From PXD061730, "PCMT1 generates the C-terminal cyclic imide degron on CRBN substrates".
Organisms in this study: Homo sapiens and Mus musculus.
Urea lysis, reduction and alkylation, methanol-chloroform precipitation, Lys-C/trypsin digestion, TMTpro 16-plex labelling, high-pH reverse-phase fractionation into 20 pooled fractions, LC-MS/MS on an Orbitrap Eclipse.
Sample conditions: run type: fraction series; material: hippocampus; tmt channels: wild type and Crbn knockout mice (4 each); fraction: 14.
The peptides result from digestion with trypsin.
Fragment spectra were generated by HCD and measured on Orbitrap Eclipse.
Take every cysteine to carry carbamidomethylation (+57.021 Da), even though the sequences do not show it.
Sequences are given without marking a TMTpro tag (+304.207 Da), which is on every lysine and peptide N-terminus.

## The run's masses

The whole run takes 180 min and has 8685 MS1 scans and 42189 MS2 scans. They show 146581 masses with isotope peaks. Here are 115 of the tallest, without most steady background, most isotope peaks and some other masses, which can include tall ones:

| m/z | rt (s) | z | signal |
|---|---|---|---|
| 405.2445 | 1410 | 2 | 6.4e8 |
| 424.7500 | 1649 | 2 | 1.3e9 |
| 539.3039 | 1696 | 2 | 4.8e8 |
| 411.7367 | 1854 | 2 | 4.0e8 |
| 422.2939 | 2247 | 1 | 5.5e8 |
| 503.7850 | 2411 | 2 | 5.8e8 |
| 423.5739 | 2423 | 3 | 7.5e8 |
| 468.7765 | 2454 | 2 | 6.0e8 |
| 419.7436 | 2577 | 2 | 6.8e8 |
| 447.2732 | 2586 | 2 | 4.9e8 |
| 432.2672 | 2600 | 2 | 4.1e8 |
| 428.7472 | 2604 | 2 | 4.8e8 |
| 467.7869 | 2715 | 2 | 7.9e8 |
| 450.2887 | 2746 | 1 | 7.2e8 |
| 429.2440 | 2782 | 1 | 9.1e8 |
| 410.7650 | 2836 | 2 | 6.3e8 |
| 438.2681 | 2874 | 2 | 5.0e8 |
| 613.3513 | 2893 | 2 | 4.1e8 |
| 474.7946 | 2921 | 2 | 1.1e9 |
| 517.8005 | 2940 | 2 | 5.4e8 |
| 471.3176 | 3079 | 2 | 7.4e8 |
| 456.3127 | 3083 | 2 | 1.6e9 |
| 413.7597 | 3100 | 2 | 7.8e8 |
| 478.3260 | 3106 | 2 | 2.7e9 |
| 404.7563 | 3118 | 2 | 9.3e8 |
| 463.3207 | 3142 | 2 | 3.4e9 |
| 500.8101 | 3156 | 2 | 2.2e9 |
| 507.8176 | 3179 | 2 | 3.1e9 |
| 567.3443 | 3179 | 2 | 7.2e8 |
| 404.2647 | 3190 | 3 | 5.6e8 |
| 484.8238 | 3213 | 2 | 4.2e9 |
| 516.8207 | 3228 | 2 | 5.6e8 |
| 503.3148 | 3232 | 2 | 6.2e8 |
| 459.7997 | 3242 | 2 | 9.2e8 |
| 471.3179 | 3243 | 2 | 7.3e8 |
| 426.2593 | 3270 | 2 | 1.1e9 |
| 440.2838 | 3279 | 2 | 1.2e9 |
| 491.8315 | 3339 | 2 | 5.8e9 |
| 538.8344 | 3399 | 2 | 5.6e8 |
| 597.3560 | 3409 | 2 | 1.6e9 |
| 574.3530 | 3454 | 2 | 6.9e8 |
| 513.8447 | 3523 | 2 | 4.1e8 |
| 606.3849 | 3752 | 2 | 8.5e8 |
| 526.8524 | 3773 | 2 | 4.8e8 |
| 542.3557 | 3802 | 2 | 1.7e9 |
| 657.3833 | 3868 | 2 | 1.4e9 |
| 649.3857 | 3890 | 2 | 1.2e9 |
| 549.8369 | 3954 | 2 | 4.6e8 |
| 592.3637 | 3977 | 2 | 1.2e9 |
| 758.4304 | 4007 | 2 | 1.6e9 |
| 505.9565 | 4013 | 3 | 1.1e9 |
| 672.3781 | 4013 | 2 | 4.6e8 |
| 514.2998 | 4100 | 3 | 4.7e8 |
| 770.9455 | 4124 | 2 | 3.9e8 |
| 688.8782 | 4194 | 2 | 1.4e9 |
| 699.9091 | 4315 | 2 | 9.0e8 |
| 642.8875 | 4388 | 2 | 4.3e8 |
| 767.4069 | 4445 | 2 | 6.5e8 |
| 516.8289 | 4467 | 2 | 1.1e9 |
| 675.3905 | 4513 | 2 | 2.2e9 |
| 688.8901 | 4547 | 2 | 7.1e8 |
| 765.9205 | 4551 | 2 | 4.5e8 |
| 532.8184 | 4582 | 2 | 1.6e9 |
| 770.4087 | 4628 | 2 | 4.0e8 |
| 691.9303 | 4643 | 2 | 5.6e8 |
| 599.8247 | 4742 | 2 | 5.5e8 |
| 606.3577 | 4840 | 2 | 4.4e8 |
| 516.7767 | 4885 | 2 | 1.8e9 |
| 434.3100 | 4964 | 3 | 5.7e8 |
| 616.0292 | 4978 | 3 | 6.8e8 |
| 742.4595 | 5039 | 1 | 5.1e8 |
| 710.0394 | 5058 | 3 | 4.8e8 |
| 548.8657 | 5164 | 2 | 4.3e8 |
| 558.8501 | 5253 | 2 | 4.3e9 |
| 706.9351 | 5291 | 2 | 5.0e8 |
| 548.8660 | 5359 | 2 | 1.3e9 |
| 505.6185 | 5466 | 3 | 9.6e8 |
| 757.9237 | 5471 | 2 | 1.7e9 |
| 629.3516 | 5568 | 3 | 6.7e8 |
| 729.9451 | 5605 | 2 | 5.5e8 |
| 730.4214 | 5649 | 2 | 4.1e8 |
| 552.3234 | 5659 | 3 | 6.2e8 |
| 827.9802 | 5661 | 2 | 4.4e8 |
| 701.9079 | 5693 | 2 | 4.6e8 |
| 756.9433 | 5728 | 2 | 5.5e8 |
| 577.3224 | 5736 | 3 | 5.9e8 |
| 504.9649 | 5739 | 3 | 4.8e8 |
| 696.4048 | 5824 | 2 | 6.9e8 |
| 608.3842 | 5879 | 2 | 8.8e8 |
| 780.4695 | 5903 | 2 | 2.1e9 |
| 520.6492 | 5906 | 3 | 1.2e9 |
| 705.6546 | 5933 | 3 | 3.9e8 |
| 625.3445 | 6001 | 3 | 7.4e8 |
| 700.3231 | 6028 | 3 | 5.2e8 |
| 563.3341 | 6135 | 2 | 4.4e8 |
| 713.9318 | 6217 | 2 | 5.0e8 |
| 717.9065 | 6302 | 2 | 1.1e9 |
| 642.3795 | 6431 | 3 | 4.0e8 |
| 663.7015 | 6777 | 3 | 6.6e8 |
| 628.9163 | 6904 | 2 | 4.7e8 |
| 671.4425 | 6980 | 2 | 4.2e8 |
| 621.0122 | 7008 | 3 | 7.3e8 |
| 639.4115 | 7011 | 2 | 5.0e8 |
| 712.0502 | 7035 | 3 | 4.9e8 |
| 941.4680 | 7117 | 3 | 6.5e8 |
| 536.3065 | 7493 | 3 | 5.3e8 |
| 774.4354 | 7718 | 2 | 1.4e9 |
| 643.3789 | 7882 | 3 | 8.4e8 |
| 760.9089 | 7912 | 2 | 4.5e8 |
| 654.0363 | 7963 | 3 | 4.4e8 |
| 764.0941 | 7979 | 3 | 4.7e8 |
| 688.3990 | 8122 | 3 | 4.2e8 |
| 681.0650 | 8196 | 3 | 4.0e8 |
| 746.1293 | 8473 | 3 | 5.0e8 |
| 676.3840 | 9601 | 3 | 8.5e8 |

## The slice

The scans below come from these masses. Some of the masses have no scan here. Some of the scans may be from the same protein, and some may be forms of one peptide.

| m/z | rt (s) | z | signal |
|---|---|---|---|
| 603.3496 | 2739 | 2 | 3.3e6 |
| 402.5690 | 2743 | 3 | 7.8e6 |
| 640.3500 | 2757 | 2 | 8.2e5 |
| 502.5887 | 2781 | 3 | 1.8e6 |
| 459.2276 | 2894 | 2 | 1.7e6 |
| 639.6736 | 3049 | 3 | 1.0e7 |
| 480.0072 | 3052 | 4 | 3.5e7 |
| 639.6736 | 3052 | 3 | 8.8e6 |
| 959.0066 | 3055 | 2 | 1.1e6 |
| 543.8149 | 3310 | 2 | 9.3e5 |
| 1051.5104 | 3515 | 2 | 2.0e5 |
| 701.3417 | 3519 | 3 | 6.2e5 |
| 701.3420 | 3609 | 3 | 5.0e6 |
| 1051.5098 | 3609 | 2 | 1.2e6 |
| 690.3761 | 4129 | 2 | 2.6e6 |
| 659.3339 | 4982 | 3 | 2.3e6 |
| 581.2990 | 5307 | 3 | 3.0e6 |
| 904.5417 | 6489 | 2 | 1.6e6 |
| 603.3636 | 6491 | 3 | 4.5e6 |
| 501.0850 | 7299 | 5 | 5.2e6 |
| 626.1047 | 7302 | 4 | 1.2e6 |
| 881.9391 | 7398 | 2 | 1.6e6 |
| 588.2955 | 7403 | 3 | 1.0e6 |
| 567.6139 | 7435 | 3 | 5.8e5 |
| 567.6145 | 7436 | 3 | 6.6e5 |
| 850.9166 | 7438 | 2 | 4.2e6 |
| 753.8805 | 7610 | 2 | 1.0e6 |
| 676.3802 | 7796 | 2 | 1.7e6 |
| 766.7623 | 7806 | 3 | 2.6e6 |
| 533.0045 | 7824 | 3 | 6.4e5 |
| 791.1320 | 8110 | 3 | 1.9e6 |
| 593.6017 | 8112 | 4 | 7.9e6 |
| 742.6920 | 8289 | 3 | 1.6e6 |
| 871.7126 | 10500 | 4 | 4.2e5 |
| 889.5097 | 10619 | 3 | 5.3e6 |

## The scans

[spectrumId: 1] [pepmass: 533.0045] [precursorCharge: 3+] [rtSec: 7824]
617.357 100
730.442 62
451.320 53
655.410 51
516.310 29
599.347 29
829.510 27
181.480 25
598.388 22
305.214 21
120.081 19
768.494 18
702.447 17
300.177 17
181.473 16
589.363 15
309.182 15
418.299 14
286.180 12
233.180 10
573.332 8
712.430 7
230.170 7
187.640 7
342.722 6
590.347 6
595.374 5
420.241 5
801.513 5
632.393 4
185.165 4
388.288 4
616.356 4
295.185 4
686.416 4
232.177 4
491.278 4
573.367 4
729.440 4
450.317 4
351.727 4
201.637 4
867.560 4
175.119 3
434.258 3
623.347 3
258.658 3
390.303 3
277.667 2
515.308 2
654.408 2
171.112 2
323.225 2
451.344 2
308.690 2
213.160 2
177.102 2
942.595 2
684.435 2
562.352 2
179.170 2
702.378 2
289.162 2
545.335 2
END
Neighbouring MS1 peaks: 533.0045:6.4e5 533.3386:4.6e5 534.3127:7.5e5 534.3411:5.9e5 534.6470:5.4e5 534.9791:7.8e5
Assignment: PNTLVLGFK (prob. 99%)
Protein: Solute carrier family 12, member 2 (Slc12a2, E9QM38)
Ions assigned:
451.32  y1
598.39  y2
655.41  y3
768.49  y4
867.56  y5
516.31  b2
617.36  b3
730.44  b4
829.51  b5
942.60  b6
599.35  b3-H2O
712.43  b4-H2O
589.36  a3
702.45  a4
801.51  a5
171.11  internal LG
185.17  internal LV-CO
213.16  internal LV
120.08  immonium F
305.21  tag ion

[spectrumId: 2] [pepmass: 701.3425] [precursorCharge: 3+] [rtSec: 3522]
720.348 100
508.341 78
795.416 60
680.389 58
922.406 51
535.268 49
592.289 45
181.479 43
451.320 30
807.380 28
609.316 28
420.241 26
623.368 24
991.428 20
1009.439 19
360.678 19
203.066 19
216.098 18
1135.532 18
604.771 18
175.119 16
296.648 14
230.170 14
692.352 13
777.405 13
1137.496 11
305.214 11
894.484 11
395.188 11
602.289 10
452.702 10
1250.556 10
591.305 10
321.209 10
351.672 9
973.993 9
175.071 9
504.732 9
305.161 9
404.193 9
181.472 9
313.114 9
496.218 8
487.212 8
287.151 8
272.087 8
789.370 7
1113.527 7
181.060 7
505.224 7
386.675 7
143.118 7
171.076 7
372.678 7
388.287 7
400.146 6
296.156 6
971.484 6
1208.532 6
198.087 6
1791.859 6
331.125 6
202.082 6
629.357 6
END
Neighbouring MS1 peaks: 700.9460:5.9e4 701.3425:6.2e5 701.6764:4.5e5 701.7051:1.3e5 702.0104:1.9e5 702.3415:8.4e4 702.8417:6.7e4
Assignment: DDGQSDSQAVDGDGK (prob. 99%)
Protein: Chromogranin-A (Chga, P26339)
Ions assigned:
451.32  y1
508.34  y2
623.37  y3
680.39  y4
795.42  y5
894.48  y6
420.24  b1
535.27  b2
592.29  b3
720.35  b4
807.38  b5
922.41  b6
1009.44  b7
1137.50  b8
1208.53  b9
777.41  y5-H2O
789.37  b5-H2O
991.43  b7-H2O
692.35  a4
175.07  internal SD-CO
198.09  internal QS-H2O
203.07  internal SD
216.10  internal QS
313.11  internal QSD-H2O
331.13  internal QSD
305.21  tag ion

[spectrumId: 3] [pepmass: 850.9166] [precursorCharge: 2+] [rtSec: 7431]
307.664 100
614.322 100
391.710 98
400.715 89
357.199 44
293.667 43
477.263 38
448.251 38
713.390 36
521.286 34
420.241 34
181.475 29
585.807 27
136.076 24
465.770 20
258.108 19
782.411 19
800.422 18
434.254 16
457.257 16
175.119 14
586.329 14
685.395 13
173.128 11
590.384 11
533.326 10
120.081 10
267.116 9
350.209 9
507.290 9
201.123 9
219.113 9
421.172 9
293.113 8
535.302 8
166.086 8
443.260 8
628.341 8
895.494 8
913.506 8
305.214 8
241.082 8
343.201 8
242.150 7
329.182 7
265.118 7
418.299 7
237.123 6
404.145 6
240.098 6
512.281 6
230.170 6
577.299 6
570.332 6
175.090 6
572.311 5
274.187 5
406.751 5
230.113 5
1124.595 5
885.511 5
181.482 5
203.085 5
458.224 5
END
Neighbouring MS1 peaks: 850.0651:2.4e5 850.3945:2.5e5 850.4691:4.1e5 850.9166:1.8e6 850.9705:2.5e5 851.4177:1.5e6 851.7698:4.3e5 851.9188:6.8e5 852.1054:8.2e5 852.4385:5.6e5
Assignment: DGHVSLQEYMAF (prob. 99%)
Protein: Spectrin alpha chain, non-erythrocytic 1 (Sptan1, P16546)
Ions assigned:
166.09  y1
237.12  y2
420.24  b1
477.26  b2
614.32  b3
713.39  b4
800.42  b5
913.51  b6
457.26  b6++
521.29  b7++
585.81  b8++
219.11  y2-H2O
782.41  b5-H2O
895.49  b6-H2O
448.25  b6-H2O++
512.28  b7-H2O++
577.30  b8-NH3++
586.33  a3
685.40  a4
885.51  a6
329.18  internal SLQ
421.17  internal QEY
458.22  internal SLQE
120.08  immonium F
136.08  immonium Y
305.21  tag ion

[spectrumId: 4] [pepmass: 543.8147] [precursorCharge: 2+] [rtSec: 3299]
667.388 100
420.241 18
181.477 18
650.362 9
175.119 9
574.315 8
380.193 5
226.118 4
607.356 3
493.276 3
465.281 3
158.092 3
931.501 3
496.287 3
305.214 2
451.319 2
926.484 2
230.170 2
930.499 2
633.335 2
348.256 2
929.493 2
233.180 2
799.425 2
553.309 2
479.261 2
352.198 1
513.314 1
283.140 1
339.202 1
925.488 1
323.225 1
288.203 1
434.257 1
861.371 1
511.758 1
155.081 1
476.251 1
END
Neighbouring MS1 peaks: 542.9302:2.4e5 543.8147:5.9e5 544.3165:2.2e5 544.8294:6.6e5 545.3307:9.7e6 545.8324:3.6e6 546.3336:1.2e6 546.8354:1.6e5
Assignment: DPGPQLR (prob. 80%)
Protein: Chromogranin-A (Chga, P26339), if the peptide is right
Ions assigned:
175.12  y1
288.20  y2
513.31  y4
667.39  y6
420.24  b1
574.32  b3
799.43  b5
158.09  y1-NH3
496.29  y4-NH3
553.31  y5-NH3
650.36  y6-NH3
155.08  internal PG
226.12  internal PQ
283.14  internal GPQ
339.20  internal PQL
380.19  internal PGPQ
493.28  internal PGPQL
305.21  tag ion

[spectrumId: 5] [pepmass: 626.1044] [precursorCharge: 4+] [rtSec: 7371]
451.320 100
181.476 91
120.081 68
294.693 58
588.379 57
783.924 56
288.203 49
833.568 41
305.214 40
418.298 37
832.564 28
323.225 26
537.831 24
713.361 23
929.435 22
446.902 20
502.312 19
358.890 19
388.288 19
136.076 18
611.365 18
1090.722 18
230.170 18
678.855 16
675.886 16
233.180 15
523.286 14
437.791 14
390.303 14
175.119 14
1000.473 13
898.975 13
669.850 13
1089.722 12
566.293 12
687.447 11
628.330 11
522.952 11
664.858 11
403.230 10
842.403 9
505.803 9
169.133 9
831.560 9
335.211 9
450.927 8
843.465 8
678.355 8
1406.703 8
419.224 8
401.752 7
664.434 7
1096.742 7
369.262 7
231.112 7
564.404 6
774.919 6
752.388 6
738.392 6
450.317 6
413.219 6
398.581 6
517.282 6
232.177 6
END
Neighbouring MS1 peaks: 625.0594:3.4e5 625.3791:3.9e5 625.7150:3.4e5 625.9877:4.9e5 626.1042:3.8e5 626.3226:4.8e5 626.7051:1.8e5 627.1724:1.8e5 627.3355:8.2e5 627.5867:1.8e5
Assignment: KHEAFETDFTVHK (prob. 99%)
Protein: Spectrin alpha chain, non-erythrocytic 1 (Sptan1, P16546)
Ions assigned:
451.32  y1
588.38  y2
294.69  y2++
687.45  y3
369.26  b1++
437.79  b2++
502.31  b3++
335.21  b3+++
537.83  b4++
358.89  b4+++
611.37  b5++
675.89  b6++
450.93  b6+++
783.92  b8++
522.95  b8+++
517.28  y6-NH3++
774.92  b8-H2O++
898.98  b10-H2O++
120.08  immonium F
305.21  tag ion
523.29  b8+++ M+1

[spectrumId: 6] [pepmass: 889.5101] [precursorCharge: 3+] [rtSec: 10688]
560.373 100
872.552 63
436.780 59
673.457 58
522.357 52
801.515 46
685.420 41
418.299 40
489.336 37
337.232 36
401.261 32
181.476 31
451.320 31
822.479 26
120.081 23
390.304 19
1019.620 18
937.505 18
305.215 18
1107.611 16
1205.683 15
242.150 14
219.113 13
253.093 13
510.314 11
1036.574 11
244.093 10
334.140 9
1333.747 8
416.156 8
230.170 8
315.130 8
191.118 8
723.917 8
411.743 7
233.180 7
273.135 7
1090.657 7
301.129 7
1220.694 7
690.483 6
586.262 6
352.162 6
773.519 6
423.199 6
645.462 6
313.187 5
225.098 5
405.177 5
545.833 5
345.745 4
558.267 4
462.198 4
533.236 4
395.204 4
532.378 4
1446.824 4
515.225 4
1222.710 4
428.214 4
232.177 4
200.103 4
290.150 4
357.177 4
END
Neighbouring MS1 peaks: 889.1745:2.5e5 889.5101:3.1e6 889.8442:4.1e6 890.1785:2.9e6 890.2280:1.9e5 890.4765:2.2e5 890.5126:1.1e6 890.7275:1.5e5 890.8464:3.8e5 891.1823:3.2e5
Assignment: IAALQAFADQLIAVDHYAK (prob. 99%)
Protein: Spectrin alpha chain, non-erythrocytic 1 (Sptan1, P16546)
Ions assigned:
451.32  y1
522.36  y2
685.42  y3
822.48  y4
411.74  y4++
937.51  y5
1036.57  y6
1107.61  y7
1220.69  y8
418.30  b1
489.34  b2
560.37  b3
673.46  b4
801.52  b5
872.55  b6
1019.62  b7
1090.66  b8
1205.68  b9
1333.75  b10
1446.82  b11
390.30  a1
532.38  a3
645.46  a4
773.52  a5
191.12  internal AF-CO
200.10  internal QA
219.11  internal AF
225.10  internal DH-CO
242.15  internal LQ
244.09  internal DQ
253.09  internal DH
273.14  internal HY-CO
290.15  internal AFA
301.13  internal HY
313.19  internal ALQ
315.13  internal ADQ
334.14  internal FAD
352.16  internal VDH
357.18  internal DQL
405.18  internal AFAD
416.16  internal DHY
423.20  internal AVDH
428.21  internal ADQL
462.20  internal FADQ
515.23  internal VDHY
120.08  immonium F
305.22  tag ion

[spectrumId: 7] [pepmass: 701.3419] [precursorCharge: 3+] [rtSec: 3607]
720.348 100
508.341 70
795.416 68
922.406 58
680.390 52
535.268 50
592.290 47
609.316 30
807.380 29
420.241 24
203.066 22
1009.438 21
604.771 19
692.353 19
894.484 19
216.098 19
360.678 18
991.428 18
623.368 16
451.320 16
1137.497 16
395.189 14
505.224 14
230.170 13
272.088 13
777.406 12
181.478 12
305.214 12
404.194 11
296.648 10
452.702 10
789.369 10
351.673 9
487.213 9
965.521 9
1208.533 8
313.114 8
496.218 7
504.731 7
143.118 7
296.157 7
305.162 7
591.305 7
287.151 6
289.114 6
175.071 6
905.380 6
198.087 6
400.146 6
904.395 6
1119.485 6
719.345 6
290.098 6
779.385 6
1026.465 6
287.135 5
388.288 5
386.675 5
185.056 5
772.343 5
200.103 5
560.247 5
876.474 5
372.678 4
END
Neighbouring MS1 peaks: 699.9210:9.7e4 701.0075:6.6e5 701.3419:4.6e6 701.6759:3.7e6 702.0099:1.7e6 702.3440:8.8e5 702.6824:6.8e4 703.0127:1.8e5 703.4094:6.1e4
Same precursor as scan 2. The peaks in common include that scan's b8, b9, y1, y2, y3, y4, y5 and y6.
Assignment: DDGQSDSQAVDGDGK (prob. 99%)
Protein: Chromogranin-A (Chga, P26339)
Ions assigned:
451.32  y1
508.34  y2
623.37  y3
680.39  y4
795.42  y5
894.48  y6
965.52  y7
420.24  b1
535.27  b2
592.29  b3
720.35  b4
807.38  b5
922.41  b6
1009.44  b7
1137.50  b8
1208.53  b9
777.41  y5-H2O
876.47  y6-H2O
789.37  b5-H2O
904.40  b6-H2O
905.38  b6-NH3
991.43  b7-H2O
1119.49  b8-H2O
692.35  a4
779.39  a5
175.07  internal SD-CO
185.06  internal SD-H2O
198.09  internal QS-H2O
200.10  internal QA
203.07  internal SD
216.10  internal QS
272.09  internal SDS-H2O
287.14  internal SQA
290.10  internal SDS
305.21  tag ion

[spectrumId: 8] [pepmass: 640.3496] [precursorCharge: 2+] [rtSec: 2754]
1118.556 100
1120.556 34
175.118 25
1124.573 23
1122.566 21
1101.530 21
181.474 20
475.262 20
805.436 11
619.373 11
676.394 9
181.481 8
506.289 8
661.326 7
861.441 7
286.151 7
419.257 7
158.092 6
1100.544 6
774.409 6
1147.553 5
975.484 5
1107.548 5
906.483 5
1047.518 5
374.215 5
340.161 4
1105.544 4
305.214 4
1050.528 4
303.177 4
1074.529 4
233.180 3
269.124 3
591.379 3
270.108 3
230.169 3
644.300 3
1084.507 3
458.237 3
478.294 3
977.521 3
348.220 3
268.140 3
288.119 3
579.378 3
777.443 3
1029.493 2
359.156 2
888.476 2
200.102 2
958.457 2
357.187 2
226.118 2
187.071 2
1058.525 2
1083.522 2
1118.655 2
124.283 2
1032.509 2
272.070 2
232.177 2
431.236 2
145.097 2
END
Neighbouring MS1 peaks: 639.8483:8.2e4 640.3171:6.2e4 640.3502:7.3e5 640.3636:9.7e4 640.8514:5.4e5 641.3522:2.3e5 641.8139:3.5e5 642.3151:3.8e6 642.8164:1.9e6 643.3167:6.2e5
Assignment: NSLGETAQR (prob. 99%)
Protein: Spectrin alpha chain, non-erythrocytic 1 (Sptan1, P16546)
Ions assigned:
175.12  y1
303.18  y2
374.22  y3
475.26  y4
661.33  y6
774.41  y7
861.44  y8
419.26  b1
506.29  b2
619.37  b3
676.39  b4
805.44  b5
906.48  b6
977.52  b7
158.09  y1-NH3
286.15  y2-NH3
357.19  y3-NH3
458.24  y4-NH3
644.30  y6-NH3
888.48  b6-H2O
478.29  a2
591.38  a3
777.44  a5
270.11  internal GET-H2O
288.12  internal GET
359.16  internal GETA
305.21  tag ion

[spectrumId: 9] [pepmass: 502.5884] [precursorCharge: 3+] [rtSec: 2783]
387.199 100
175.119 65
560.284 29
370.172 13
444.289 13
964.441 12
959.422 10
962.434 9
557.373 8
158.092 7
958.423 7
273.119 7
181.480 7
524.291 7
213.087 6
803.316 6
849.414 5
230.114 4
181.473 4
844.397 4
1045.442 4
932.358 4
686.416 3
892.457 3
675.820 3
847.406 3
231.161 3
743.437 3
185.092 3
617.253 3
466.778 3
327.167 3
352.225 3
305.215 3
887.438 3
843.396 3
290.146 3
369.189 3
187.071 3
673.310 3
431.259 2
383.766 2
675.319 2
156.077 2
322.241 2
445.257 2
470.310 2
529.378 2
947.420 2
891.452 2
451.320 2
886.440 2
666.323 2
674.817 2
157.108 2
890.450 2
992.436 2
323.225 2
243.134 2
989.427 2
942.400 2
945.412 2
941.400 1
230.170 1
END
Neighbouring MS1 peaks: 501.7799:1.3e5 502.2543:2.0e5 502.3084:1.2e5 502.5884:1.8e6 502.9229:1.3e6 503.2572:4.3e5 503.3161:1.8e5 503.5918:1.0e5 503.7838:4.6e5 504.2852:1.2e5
Assignment: RLEGEDDPDR (prob. 99%)
Protein: Chromogranin-A (Chga, P26339)
Ions assigned:
175.12  y1
290.15  y2
387.20  y3
617.25  y5
803.32  y7
932.36  y8
1045.44  y9
231.16  b1++
352.23  b3++
445.26  b5++
560.28  b7++
666.32  b9++
157.11  y1-H2O
158.09  y1-NH3
273.12  y2-NH3
369.19  y3-H2O
370.17  y3-NH3
557.37  b2-NH3
686.42  b3-NH3
743.44  b4-NH3
185.09  internal DP-CO
187.07  internal EG
213.09  internal DP
243.13  internal LE
305.22  tag ion

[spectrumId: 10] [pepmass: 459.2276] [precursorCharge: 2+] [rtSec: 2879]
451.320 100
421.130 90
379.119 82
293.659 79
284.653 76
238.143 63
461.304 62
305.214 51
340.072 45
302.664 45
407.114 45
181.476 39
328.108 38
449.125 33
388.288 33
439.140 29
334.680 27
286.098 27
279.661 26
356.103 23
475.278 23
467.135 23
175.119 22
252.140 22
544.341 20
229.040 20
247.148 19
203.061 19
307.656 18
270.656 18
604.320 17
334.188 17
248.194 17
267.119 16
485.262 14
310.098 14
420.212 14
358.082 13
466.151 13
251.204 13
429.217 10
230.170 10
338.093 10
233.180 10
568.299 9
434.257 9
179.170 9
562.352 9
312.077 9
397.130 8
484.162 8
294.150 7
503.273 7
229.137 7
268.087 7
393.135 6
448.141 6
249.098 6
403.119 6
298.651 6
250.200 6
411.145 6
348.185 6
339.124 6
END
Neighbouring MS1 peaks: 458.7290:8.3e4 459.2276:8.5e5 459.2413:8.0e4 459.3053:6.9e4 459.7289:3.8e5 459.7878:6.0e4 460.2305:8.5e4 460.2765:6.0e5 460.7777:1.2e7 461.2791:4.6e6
Assignment: unidentified

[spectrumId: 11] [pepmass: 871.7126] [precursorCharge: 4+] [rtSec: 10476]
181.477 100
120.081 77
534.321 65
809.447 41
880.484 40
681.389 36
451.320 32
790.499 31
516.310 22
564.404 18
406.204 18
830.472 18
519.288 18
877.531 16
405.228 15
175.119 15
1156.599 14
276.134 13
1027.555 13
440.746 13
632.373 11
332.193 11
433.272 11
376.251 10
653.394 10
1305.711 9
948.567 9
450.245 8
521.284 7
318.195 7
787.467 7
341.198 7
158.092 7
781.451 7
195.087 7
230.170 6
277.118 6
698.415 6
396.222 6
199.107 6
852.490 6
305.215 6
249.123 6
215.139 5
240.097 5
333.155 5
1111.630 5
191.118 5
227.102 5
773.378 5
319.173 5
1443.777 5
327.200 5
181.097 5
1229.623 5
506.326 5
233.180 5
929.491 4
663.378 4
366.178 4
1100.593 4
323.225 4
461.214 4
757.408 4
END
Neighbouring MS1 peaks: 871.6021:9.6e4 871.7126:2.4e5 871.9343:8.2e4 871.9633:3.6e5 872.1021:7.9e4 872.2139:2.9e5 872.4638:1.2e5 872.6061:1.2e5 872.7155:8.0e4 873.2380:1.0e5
Assignment: AGTFQAFEQFGQQLLAHGHYASPEIK (prob. 99%)
Protein: Spectrin alpha chain, non-erythrocytic 1 (Sptan1, P16546)
Ions assigned:
451.32  y1
564.40  y2
790.50  y4
877.53  y5
948.57  y6
1111.63  y7
1305.71  y9
757.41  y11++
1100.59  y17++
376.25  b1
433.27  b2
534.32  b3
681.39  b4
809.45  b5
880.48  b6
1027.56  b7
1156.60  b8
516.31  b3-H2O
663.38  b4-H2O
506.33  a3
653.39  a4
781.45  a5
852.49  a6
195.09  internal HG
199.11  internal PE-CO
227.10  internal PE
249.12  internal TF
276.13  internal FQ
277.12  internal FE
333.16  internal QFG
461.21  internal QFGQ
120.08  immonium F
305.22  tag ion

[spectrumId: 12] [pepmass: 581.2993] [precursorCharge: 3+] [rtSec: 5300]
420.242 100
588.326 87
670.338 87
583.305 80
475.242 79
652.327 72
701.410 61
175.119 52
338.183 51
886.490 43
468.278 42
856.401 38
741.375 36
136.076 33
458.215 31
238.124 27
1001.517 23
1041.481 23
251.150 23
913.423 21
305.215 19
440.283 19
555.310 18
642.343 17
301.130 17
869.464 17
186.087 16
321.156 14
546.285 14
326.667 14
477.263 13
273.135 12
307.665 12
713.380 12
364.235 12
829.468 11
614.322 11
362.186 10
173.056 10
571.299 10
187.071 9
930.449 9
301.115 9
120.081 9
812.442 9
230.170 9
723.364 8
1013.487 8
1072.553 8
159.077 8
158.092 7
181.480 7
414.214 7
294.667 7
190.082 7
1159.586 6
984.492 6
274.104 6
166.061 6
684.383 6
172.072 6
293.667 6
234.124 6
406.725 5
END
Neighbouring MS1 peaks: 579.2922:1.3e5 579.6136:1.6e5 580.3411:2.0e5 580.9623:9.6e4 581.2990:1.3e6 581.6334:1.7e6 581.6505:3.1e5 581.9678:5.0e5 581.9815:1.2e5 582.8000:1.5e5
Assignment: DYSADGQLLHYR (prob. 99%)
Protein: Rho GTPase-activating protein 39 (Arhgap39, P59281)
Ions assigned:
175.12  y1
338.18  y2
475.24  y3
238.12  y3++
588.33  y4
294.67  y4++
701.41  y5
829.47  y6
886.49  y7
1001.52  y8
1072.55  y9
1159.59  y10
420.24  b1
583.31  b2
670.34  b3
741.38  b4
856.40  b5
913.42  b6
1041.48  b7
158.09  y1-NH3
321.16  y2-NH3
458.22  y3-NH3
571.30  y4-NH3
684.38  y5-NH3
812.44  y6-NH3
406.73  y6-NH3++
869.46  y7-NH3
984.49  y8-NH3
652.33  b3-H2O
723.36  b4-H2O
555.31  a2
642.34  a3
713.38  a4
1013.49  a7
159.08  internal SA
173.06  internal DG
186.09  internal GQ
187.07  internal AD
251.15  internal LH
273.14  internal HY-CO
274.10  internal SAD
301.12  internal DGQ
301.13  internal HY
364.24  internal LLH
414.21  internal LHY
136.08  immonium Y
305.22  tag ion

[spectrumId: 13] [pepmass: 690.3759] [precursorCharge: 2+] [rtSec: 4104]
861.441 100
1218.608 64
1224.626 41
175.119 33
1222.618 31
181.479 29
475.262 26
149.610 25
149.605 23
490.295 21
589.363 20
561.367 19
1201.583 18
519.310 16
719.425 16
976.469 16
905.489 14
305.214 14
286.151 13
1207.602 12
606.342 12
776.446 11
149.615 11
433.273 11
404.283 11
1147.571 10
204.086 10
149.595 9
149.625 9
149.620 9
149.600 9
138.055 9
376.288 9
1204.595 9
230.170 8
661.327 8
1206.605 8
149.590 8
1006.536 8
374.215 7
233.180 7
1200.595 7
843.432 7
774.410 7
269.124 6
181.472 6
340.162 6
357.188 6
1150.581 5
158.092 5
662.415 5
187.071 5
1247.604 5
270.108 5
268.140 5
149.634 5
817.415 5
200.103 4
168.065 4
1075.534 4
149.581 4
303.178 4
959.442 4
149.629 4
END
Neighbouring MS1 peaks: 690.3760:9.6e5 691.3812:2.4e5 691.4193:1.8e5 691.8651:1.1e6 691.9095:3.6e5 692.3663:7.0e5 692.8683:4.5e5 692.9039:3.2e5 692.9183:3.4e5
Relative to scan 8, the neutral mass is about 100.05 Da heavier. Recurring here: scan 8's y1, y2, y3, y4, y6, y7 and y8. Shifted by that mass: scan 8's b1 to 519.31 (b2 here), b2 to 606.34 (b3 here), b3 to 719.43 (b4 here), b4 to 776.45 (b5 here), b5 to 905.49 (b6 here).
Assignment: VN(+0.98)SLGETAQR (prob. 99%)
Protein: Spectrin alpha chain, non-erythrocytic 1 (Sptan1, P16546)
Ions assigned:
175.12  y1
303.18  y2
374.22  y3
475.26  y4
661.33  y6
774.41  y7
861.44  y8
976.47  y9
404.28  b1
519.31  b2
606.34  b3
719.43  b4
776.45  b5
905.49  b6
1006.54  b7
158.09  y1-NH3
286.15  y2-NH3
357.19  y3-NH3
843.43  y8-H2O
959.44  y9-NH3
376.29  a1
305.21  tag ion

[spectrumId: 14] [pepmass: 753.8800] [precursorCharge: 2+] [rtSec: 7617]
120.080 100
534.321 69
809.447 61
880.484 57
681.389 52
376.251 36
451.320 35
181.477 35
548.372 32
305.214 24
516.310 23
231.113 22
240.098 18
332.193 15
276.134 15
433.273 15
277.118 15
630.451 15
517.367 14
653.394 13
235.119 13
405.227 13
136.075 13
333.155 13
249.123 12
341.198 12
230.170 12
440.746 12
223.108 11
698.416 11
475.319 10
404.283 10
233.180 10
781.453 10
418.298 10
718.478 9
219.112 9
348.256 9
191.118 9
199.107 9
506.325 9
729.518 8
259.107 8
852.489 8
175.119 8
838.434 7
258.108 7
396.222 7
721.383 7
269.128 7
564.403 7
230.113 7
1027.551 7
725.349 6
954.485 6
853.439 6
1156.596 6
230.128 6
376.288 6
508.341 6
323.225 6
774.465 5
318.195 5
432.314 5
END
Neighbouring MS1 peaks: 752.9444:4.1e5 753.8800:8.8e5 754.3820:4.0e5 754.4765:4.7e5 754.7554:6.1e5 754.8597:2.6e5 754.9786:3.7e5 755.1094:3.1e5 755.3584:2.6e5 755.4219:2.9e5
Against scan 11, this peptide measures about 1977.08 Da lighter. Recurring here: scan 11's b1, b2, b3, b4, b5, b6, b7 and b8.
Assignment: AGTFQAFEQFG (prob. 99%)
Protein: Spectrin alpha chain, non-erythrocytic 1 (Sptan1, P16546)
Ions assigned:
223.11  y2
376.25  b1
433.27  b2
534.32  b3
681.39  b4
809.45  b5
880.48  b6
1027.55  b7
1156.60  b8
333.16  y3-H2O
516.31  b3-H2O
348.26  a1
506.33  a3
653.39  a4
781.45  a5
852.49  a6
191.12  internal AF-CO
219.11  internal AF
230.11  internal EQ-CO
231.11  internal TF-H2O
240.10  internal EQ-H2O
249.12  internal TF
258.11  internal EQ
259.11  internal FE-H2O
276.13  internal FQ
277.12  internal FE
120.08  immonium F
305.21  tag ion

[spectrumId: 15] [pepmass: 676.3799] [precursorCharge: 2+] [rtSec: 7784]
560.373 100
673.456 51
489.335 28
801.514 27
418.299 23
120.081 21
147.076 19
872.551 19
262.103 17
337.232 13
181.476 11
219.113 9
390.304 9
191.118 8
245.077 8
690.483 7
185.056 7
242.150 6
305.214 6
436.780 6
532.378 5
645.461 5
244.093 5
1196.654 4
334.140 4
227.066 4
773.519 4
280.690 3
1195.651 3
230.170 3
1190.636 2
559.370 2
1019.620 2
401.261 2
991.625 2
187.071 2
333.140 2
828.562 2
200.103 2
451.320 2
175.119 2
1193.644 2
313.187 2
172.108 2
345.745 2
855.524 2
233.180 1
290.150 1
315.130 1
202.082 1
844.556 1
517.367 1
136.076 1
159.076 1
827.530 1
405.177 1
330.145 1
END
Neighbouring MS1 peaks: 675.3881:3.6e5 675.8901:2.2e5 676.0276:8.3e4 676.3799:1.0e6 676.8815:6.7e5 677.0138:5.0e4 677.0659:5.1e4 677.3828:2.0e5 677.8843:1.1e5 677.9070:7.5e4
Against scan 6, this peptide measures about 1314.76 Da lighter. Recurring here: scan 6's b1, b2, b3, b4, b5, b6 and b7.
Assignment: IAALQAFADQ (prob. 99%)
Protein: Spectrin alpha chain, non-erythrocytic 1 (Sptan1, P16546)
Ions assigned:
147.08  y1
262.10  y2
333.14  y3
418.30  b1
489.34  b2
560.37  b3
673.46  b4
801.51  b5
872.55  b6
1019.62  b7
244.09  y2-H2O
245.08  y2-NH3
315.13  y3-H2O
855.52  b6-NH3
390.30  a1
532.38  a3
645.46  a4
773.52  a5
844.56  a6
991.63  a7
159.08  internal AD-CO
172.11  internal QA-CO
187.07  internal AD
191.12  internal AF-CO
200.10  internal QA
219.11  internal AF
242.15  internal LQ
290.15  internal AFA
313.19  internal ALQ
334.14  internal FAD
405.18  internal AFAD
120.08  immonium F
305.21  tag ion

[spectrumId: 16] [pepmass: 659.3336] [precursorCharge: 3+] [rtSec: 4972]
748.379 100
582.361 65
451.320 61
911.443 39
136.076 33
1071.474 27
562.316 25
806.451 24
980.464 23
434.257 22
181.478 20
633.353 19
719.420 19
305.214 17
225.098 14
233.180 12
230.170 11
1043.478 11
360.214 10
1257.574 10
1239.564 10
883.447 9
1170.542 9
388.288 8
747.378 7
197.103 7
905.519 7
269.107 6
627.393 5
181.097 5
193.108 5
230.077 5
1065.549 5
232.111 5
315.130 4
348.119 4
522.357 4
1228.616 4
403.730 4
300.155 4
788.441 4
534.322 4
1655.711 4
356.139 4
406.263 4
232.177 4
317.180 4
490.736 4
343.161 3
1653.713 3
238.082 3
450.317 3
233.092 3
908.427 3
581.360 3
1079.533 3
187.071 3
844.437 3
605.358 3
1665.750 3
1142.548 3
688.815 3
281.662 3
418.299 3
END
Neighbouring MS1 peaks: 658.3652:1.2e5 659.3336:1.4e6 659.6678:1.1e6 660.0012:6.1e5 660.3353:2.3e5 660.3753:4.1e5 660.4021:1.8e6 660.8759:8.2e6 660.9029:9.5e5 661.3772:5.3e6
Assignment: EQADYCVSHMK (prob. 99%)
Protein: Spectrin alpha chain, non-erythrocytic 1 (Sptan1, P16546)
Ions assigned:
451.32  y1
582.36  y2
719.42  y3
360.21  y3++
806.45  y4
403.73  y4++
905.52  y5
1065.55  y6
1228.62  y7
434.26  b1
562.32  b2
633.35  b3
748.38  b4
911.44  b5
1071.47  b6
1170.54  b7
1257.57  b8
788.44  y4-H2O
1239.56  b8-H2O
688.82  b9-H2O++
406.26  a1
534.32  a2
605.36  a3
883.45  a5
1043.48  a6
1142.55  a7
187.07  internal AD
197.10  internal SH-CO
225.10  internal SH
269.11  internal HM
315.13  internal QAD
356.14  internal SHM
136.08  immonium Y
305.21  tag ion

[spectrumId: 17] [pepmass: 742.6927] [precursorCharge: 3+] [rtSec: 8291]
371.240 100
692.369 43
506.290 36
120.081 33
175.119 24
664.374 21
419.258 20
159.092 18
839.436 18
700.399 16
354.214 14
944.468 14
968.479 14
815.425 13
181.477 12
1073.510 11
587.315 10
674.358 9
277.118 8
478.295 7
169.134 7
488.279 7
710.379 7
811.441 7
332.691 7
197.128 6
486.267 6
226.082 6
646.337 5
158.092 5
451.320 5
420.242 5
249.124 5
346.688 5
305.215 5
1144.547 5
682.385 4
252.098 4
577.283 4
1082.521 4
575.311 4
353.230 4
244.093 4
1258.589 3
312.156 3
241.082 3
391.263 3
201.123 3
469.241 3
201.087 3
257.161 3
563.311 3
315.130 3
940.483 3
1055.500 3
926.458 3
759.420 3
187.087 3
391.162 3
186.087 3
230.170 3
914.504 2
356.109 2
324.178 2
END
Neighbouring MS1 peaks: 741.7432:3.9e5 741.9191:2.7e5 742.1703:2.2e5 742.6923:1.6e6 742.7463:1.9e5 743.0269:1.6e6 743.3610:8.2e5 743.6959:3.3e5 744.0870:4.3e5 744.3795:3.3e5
Assignment: NSWFENAEEDLTDPVR (prob. 99%)
Protein: Spectrin alpha chain, non-erythrocytic 1 (Sptan1, P16546)
Ions assigned:
175.12  y1
371.24  y3
486.27  y4
587.32  y5
700.40  y6
815.43  y7
944.47  y8
1073.51  y9
1144.55  y10
1258.59  y11
419.26  b1
506.29  b2
692.37  b3
839.44  b4
968.48  b5
1082.52  b6
158.09  y1-NH3
257.16  y2-NH3
353.23  y3-H2O
354.21  y3-NH3
469.24  y4-NH3
682.39  y6-H2O
926.46  y8-H2O
1055.50  y9-H2O
488.28  b2-H2O
674.36  b3-H2O
391.26  a1
478.30  a2
664.37  a3
811.44  a4
940.48  a5
169.13  internal PV-CO
186.09  internal NA
197.13  internal PV
201.09  internal AE
226.08  internal EN-H2O
244.09  internal EN
249.12  internal FE-CO
277.12  internal FE
312.16  internal DPV
315.13  internal ENA
391.16  internal FEN
120.08  immonium F
159.09  immonium W
305.22  tag ion

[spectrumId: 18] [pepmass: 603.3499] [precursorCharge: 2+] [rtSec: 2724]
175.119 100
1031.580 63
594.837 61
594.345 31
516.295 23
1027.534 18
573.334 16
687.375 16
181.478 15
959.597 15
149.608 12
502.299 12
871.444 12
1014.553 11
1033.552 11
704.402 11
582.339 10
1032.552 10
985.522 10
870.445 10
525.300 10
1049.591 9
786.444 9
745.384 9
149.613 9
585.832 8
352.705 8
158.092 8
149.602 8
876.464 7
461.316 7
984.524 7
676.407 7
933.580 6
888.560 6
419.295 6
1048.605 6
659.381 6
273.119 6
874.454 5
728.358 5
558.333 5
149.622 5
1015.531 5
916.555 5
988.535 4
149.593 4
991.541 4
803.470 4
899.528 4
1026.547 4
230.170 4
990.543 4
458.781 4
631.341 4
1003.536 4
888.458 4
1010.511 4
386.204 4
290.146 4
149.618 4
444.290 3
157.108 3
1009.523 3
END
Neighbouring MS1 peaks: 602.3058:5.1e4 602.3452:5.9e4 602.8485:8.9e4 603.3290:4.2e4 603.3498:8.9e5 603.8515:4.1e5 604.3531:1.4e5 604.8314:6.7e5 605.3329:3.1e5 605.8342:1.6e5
Assignment: RNEVLDR (prob. 99%)
Protein: Spectrin alpha chain, non-erythrocytic 1 (Sptan1, P16546)
Ions assigned:
175.12  y1
290.15  y2
502.30  y4
631.34  y5
745.38  y6
461.32  b1
704.40  b3
803.47  b4
916.56  b5
458.78  b5++
1031.58  b6
516.30  b6++
157.11  y1-H2O
158.09  y1-NH3
273.12  y2-NH3
386.20  y3-NH3
728.36  y6-NH3
558.33  b2-NH3
687.38  b3-NH3
786.44  b4-NH3
899.53  b5-NH3
1014.55  b6-NH3
676.41  a3
888.56  a5
594.35  precursor-H2O++
594.84  precursor-NH3++

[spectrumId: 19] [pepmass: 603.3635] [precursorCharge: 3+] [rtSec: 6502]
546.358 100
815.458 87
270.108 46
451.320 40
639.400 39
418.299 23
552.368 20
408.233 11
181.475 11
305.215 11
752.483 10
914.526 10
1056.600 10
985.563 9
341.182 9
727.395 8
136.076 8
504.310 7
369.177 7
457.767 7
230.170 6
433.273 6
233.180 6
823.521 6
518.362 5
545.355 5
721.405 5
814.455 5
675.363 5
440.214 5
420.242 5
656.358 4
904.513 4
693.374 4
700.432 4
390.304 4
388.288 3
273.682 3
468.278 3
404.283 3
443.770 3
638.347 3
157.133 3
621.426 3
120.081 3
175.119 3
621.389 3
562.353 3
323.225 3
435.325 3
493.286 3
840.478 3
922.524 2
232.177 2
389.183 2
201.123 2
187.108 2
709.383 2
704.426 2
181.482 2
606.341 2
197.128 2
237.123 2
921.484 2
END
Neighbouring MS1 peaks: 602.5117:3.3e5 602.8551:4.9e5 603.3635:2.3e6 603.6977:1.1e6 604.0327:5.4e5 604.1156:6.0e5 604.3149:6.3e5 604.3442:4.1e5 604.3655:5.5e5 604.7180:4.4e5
Assignment: LQPGDVAAISTK (prob. 99%)
Protein: Superkiller complex protein 2 (Skic2, Q6NZR5)
Ions assigned:
451.32  y1
552.37  y2
639.40  y3
752.48  y4
823.52  y5
418.30  b1
546.36  b2
700.43  b4
815.46  b5
914.53  b6
985.56  b7
1056.60  b8
621.39  y3-H2O
390.30  a1
518.36  a2
201.12  internal IS
270.11  internal PGD
369.18  internal PGDV
440.21  internal PGDVA
305.22  tag ion

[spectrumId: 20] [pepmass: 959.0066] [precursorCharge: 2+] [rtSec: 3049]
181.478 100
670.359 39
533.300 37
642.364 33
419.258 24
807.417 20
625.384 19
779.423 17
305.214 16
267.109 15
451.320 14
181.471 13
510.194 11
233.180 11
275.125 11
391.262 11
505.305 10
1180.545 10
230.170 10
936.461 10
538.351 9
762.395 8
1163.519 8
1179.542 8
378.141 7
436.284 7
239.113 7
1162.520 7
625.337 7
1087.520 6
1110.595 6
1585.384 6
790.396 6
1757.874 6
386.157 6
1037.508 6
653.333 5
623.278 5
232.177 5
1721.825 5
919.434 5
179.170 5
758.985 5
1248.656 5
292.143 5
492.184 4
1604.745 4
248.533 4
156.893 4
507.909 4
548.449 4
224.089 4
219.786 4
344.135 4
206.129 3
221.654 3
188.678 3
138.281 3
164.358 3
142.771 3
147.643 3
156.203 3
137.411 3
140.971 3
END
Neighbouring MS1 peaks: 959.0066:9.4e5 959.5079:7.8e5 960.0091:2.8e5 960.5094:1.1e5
Assignment: NNHHEENISSK (prob. 99%)
Protein: Spectrin alpha chain, non-erythrocytic 1 (Sptan1, P16546)
Ions assigned:
451.32  y1
538.35  y2
625.38  y3
1110.60  y7
419.26  b1
533.30  b2
670.36  b3
807.42  b4
936.46  b5
1179.54  b7
653.33  b3-NH3
790.40  b4-NH3
919.43  b5-NH3
1162.52  b7-NH3
391.26  a1
505.31  a2
642.36  a3
779.42  a4
239.11  internal HE-CO
267.11  internal HE
275.13  internal HH
510.19  internal HEEN
305.21  tag ion
1163.52  b7-NH3 M+1
1180.55  b7 M+1

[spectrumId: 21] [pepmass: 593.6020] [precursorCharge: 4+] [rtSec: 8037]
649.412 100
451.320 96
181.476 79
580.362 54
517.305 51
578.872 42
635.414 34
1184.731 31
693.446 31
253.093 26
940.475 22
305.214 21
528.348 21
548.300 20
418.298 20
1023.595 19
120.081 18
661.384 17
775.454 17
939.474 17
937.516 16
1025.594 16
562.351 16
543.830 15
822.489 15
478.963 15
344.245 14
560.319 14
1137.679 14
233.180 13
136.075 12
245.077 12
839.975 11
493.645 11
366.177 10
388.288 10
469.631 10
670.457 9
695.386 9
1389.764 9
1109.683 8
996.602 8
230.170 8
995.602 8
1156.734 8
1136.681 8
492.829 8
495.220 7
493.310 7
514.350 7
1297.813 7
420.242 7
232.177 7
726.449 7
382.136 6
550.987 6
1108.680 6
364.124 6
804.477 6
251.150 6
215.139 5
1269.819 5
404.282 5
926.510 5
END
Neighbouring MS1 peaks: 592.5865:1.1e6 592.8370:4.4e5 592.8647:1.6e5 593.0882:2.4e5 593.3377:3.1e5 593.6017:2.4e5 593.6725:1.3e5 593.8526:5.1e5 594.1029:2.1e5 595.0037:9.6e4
Assignment: LLRPSLAELHDELEK (prob. 99%)
Protein: Solute carrier family 12, member 2 (Slc12a2, E9QM38)
Ions assigned:
451.32  y1
580.36  y2
693.45  y3
822.49  y4
937.52  y5
418.30  b1
344.25  b3++
492.83  b6++
528.35  b7++
1184.73  b8
1297.81  b9
649.41  b9++
478.96  b10+++
775.45  b11++
517.31  b11+++
839.98  b12++
560.32  b12+++
562.35  y2-H2O
804.48  y4-H2O
670.46  b3-NH3
1156.73  a8
1269.82  a9
245.08  internal DE
251.15  internal LH
253.09  internal HD
364.12  internal HDE-H2O
366.18  internal LHD
382.14  internal HDE
495.22  internal ELHD
305.21  tag ion

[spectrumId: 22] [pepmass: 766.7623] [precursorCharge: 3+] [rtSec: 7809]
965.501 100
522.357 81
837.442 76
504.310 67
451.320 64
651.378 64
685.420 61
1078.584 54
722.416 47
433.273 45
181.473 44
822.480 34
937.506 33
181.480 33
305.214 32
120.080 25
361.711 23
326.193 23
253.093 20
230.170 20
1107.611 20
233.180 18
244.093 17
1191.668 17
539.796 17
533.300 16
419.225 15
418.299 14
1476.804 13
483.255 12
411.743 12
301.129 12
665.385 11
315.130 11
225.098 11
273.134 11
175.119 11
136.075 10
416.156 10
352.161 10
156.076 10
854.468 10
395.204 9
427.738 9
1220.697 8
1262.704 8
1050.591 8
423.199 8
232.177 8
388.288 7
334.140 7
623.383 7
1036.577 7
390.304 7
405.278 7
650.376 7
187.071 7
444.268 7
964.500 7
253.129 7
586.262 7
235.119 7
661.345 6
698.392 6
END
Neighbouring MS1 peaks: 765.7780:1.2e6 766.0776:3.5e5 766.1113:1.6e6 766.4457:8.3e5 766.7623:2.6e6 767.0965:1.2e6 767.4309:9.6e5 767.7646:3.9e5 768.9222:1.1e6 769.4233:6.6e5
Compared with scan 6, this peptide measures about 368.24 Da lighter. Shared peaks include scan 6's y2, y3, y4, y4++, y5, y6, y7 and y8. Shifted by that mass: scan 6's b5 to 433.27 (b1 here), b6 to 504.31 (b2 here), b7 to 651.38 (b3 here), b8 to 722.42 (b4 here), b9 to 837.44 (b5 here).
Assignment: QAFADQLIAVDHYAK (prob. 99%)
Protein: Spectrin alpha chain, non-erythrocytic 1 (Sptan1, P16546)
Ions assigned:
451.32  y1
522.36  y2
685.42  y3
822.48  y4
411.74  y4++
937.51  y5
1036.58  y6
1107.61  y7
1220.70  y8
433.27  b1
504.31  b2
651.38  b3
722.42  b4
837.44  b5
965.50  b6
1078.58  b7
1191.67  b8
1262.70  b9
1476.80  b11
405.28  a1
623.38  a3
1050.59  a7
187.07  internal AD
225.10  internal DH-CO
244.09  internal DQ
253.09  internal DH
273.13  internal HY-CO
301.13  internal HY
315.13  internal ADQ
334.14  internal FAD
352.16  internal VDH
416.16  internal DHY
423.20  internal AVDH
120.08  immonium F
136.08  immonium Y
305.21  tag ion

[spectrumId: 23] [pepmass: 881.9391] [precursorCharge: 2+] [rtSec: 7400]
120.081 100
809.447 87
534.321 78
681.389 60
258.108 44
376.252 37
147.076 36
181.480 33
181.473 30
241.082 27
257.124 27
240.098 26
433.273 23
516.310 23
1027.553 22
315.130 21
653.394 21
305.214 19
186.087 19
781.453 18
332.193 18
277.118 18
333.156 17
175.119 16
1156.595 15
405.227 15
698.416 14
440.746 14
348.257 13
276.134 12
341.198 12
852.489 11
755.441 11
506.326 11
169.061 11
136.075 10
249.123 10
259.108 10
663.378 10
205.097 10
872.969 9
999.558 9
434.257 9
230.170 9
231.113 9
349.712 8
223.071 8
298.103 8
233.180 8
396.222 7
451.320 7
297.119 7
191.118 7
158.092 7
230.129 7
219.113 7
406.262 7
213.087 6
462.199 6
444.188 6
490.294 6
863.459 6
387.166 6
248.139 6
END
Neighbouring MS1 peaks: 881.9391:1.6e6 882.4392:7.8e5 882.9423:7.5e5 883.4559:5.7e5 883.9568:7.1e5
Relative to scan 14, the neutral mass is about 256.12 Da heavier. Recurring here: that scan's b1, b2, b3, b4, b5, b7 and b8.
Assignment: AGTFQAFEQFGQQ (prob. 99%)
Protein: Spectrin alpha chain, non-erythrocytic 1 (Sptan1, P16546)
Ions assigned:
147.08  y1
376.25  b1
433.27  b2
534.32  b3
681.39  b4
809.45  b5
1027.55  b7
1156.60  b8
257.12  y2-H2O
258.11  y2-NH3
315.13  y3-NH3
462.20  y4-NH3
516.31  b3-H2O
663.38  b4-H2O
863.46  b6-NH3
348.26  a1
506.33  a3
653.39  a4
781.45  a5
999.56  a7
158.09  internal GQ-CO
186.09  internal GQ
191.12  internal AF-CO
205.10  internal FG
219.11  internal AF
231.11  internal TF-H2O
248.14  internal FQ-CO
249.12  internal TF
259.11  internal FE-H2O
276.13  internal FQ
277.12  internal FE
333.16  internal QFG
120.08  immonium F
305.21  tag ion

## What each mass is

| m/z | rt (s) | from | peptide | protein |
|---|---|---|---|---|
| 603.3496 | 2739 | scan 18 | RNEVLDR | Sptan1 |
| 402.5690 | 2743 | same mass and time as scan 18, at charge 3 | RNEVLDR | Sptan1 |
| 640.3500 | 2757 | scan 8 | NSLGETAQR | Sptan1 |
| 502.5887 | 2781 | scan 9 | RLEGEDDPDR | Chga |
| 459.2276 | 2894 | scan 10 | no label | - |
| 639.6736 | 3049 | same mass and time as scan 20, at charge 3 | NNHHEENISSK | Sptan1 |
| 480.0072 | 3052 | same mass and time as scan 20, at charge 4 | NNHHEENISSK | Sptan1 |
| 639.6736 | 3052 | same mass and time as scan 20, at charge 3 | NNHHEENISSK | Sptan1 |
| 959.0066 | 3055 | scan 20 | NNHHEENISSK | Sptan1 |
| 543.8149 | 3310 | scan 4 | DPGPQLR (uncertain) | Chga, if the peptide is right |
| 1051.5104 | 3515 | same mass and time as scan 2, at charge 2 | DDGQSDSQAVDGDGK | Chga |
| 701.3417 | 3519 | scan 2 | DDGQSDSQAVDGDGK | Chga |
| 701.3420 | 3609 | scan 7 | DDGQSDSQAVDGDGK | Chga |
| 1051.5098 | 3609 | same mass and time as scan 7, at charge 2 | DDGQSDSQAVDGDGK | Chga |
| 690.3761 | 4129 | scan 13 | VN(+0.98)SLGETAQR | Sptan1 |
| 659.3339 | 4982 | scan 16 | EQADYCVSHMK | Sptan1 |
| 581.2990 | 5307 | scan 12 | DYSADGQLLHYR | Arhgap39 |
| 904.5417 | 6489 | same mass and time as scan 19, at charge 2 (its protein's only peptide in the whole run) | LQPGDVAAISTK | Skic2 (rests on one peptide) |
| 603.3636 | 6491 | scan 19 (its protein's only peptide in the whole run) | LQPGDVAAISTK | Skic2 (rests on one peptide) |
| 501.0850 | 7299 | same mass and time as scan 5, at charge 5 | KHEAFETDFTVHK | Sptan1 |
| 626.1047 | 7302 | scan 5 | KHEAFETDFTVHK | Sptan1 |
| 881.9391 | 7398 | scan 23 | AGTFQAFEQFGQQ | Sptan1 |
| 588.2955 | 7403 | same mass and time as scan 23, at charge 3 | AGTFQAFEQFGQQ | Sptan1 |
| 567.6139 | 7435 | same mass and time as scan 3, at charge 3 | DGHVSLQEYMAF | Sptan1 |
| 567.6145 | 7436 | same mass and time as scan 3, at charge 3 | DGHVSLQEYMAF | Sptan1 |
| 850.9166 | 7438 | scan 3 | DGHVSLQEYMAF | Sptan1 |
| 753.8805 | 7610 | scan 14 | AGTFQAFEQFG | Sptan1 |
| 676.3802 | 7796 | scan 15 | IAALQAFADQ | Sptan1 |
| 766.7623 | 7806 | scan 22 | QAFADQLIAVDHYAK | Sptan1 |
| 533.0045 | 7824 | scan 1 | PNTLVLGFK | Slc12a2 |
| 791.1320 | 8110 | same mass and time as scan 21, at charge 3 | LLRPSLAELHDELEK | Slc12a2 |
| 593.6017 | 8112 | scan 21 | LLRPSLAELHDELEK | Slc12a2 |
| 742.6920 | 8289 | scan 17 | NSWFENAEEDLTDPVR | Sptan1 |
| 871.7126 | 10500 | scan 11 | AGTFQAFEQFGQQLLAHGHYASPEIK | Sptan1 |
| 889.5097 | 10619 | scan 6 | IAALQAFADQLIAVDHYAK | Sptan1 |

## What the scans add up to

- Scans 1 and 21: 2 peptides of Solute carrier family 12, member 2 (Slc12a2, E9QM38). These scans cover residues 232-246 and 875-883 of its 1206 residues.
- Scans 2, 7 and 9: 2 peptides of Chromogranin-A (Chga, P26339). These scans cover residues 276-290 and 373-382 of its 463 residues. Scan 4 may belong here too.
- Scans 3, 5, 6, 8, 11, 13, 14, 15, 16, 17, 18, 20, 22 and 23: 14 peptides of Spectrin alpha chain, non-erythrocytic 1 (Sptan1, P16546). These scans cover residues 1289-1298, 1392-1417, 1501-1519, 1526-1532, 1911-1923, 1940-1950, 2104-2119, 2383-2394 and 2436-2446 of its 2472 residues.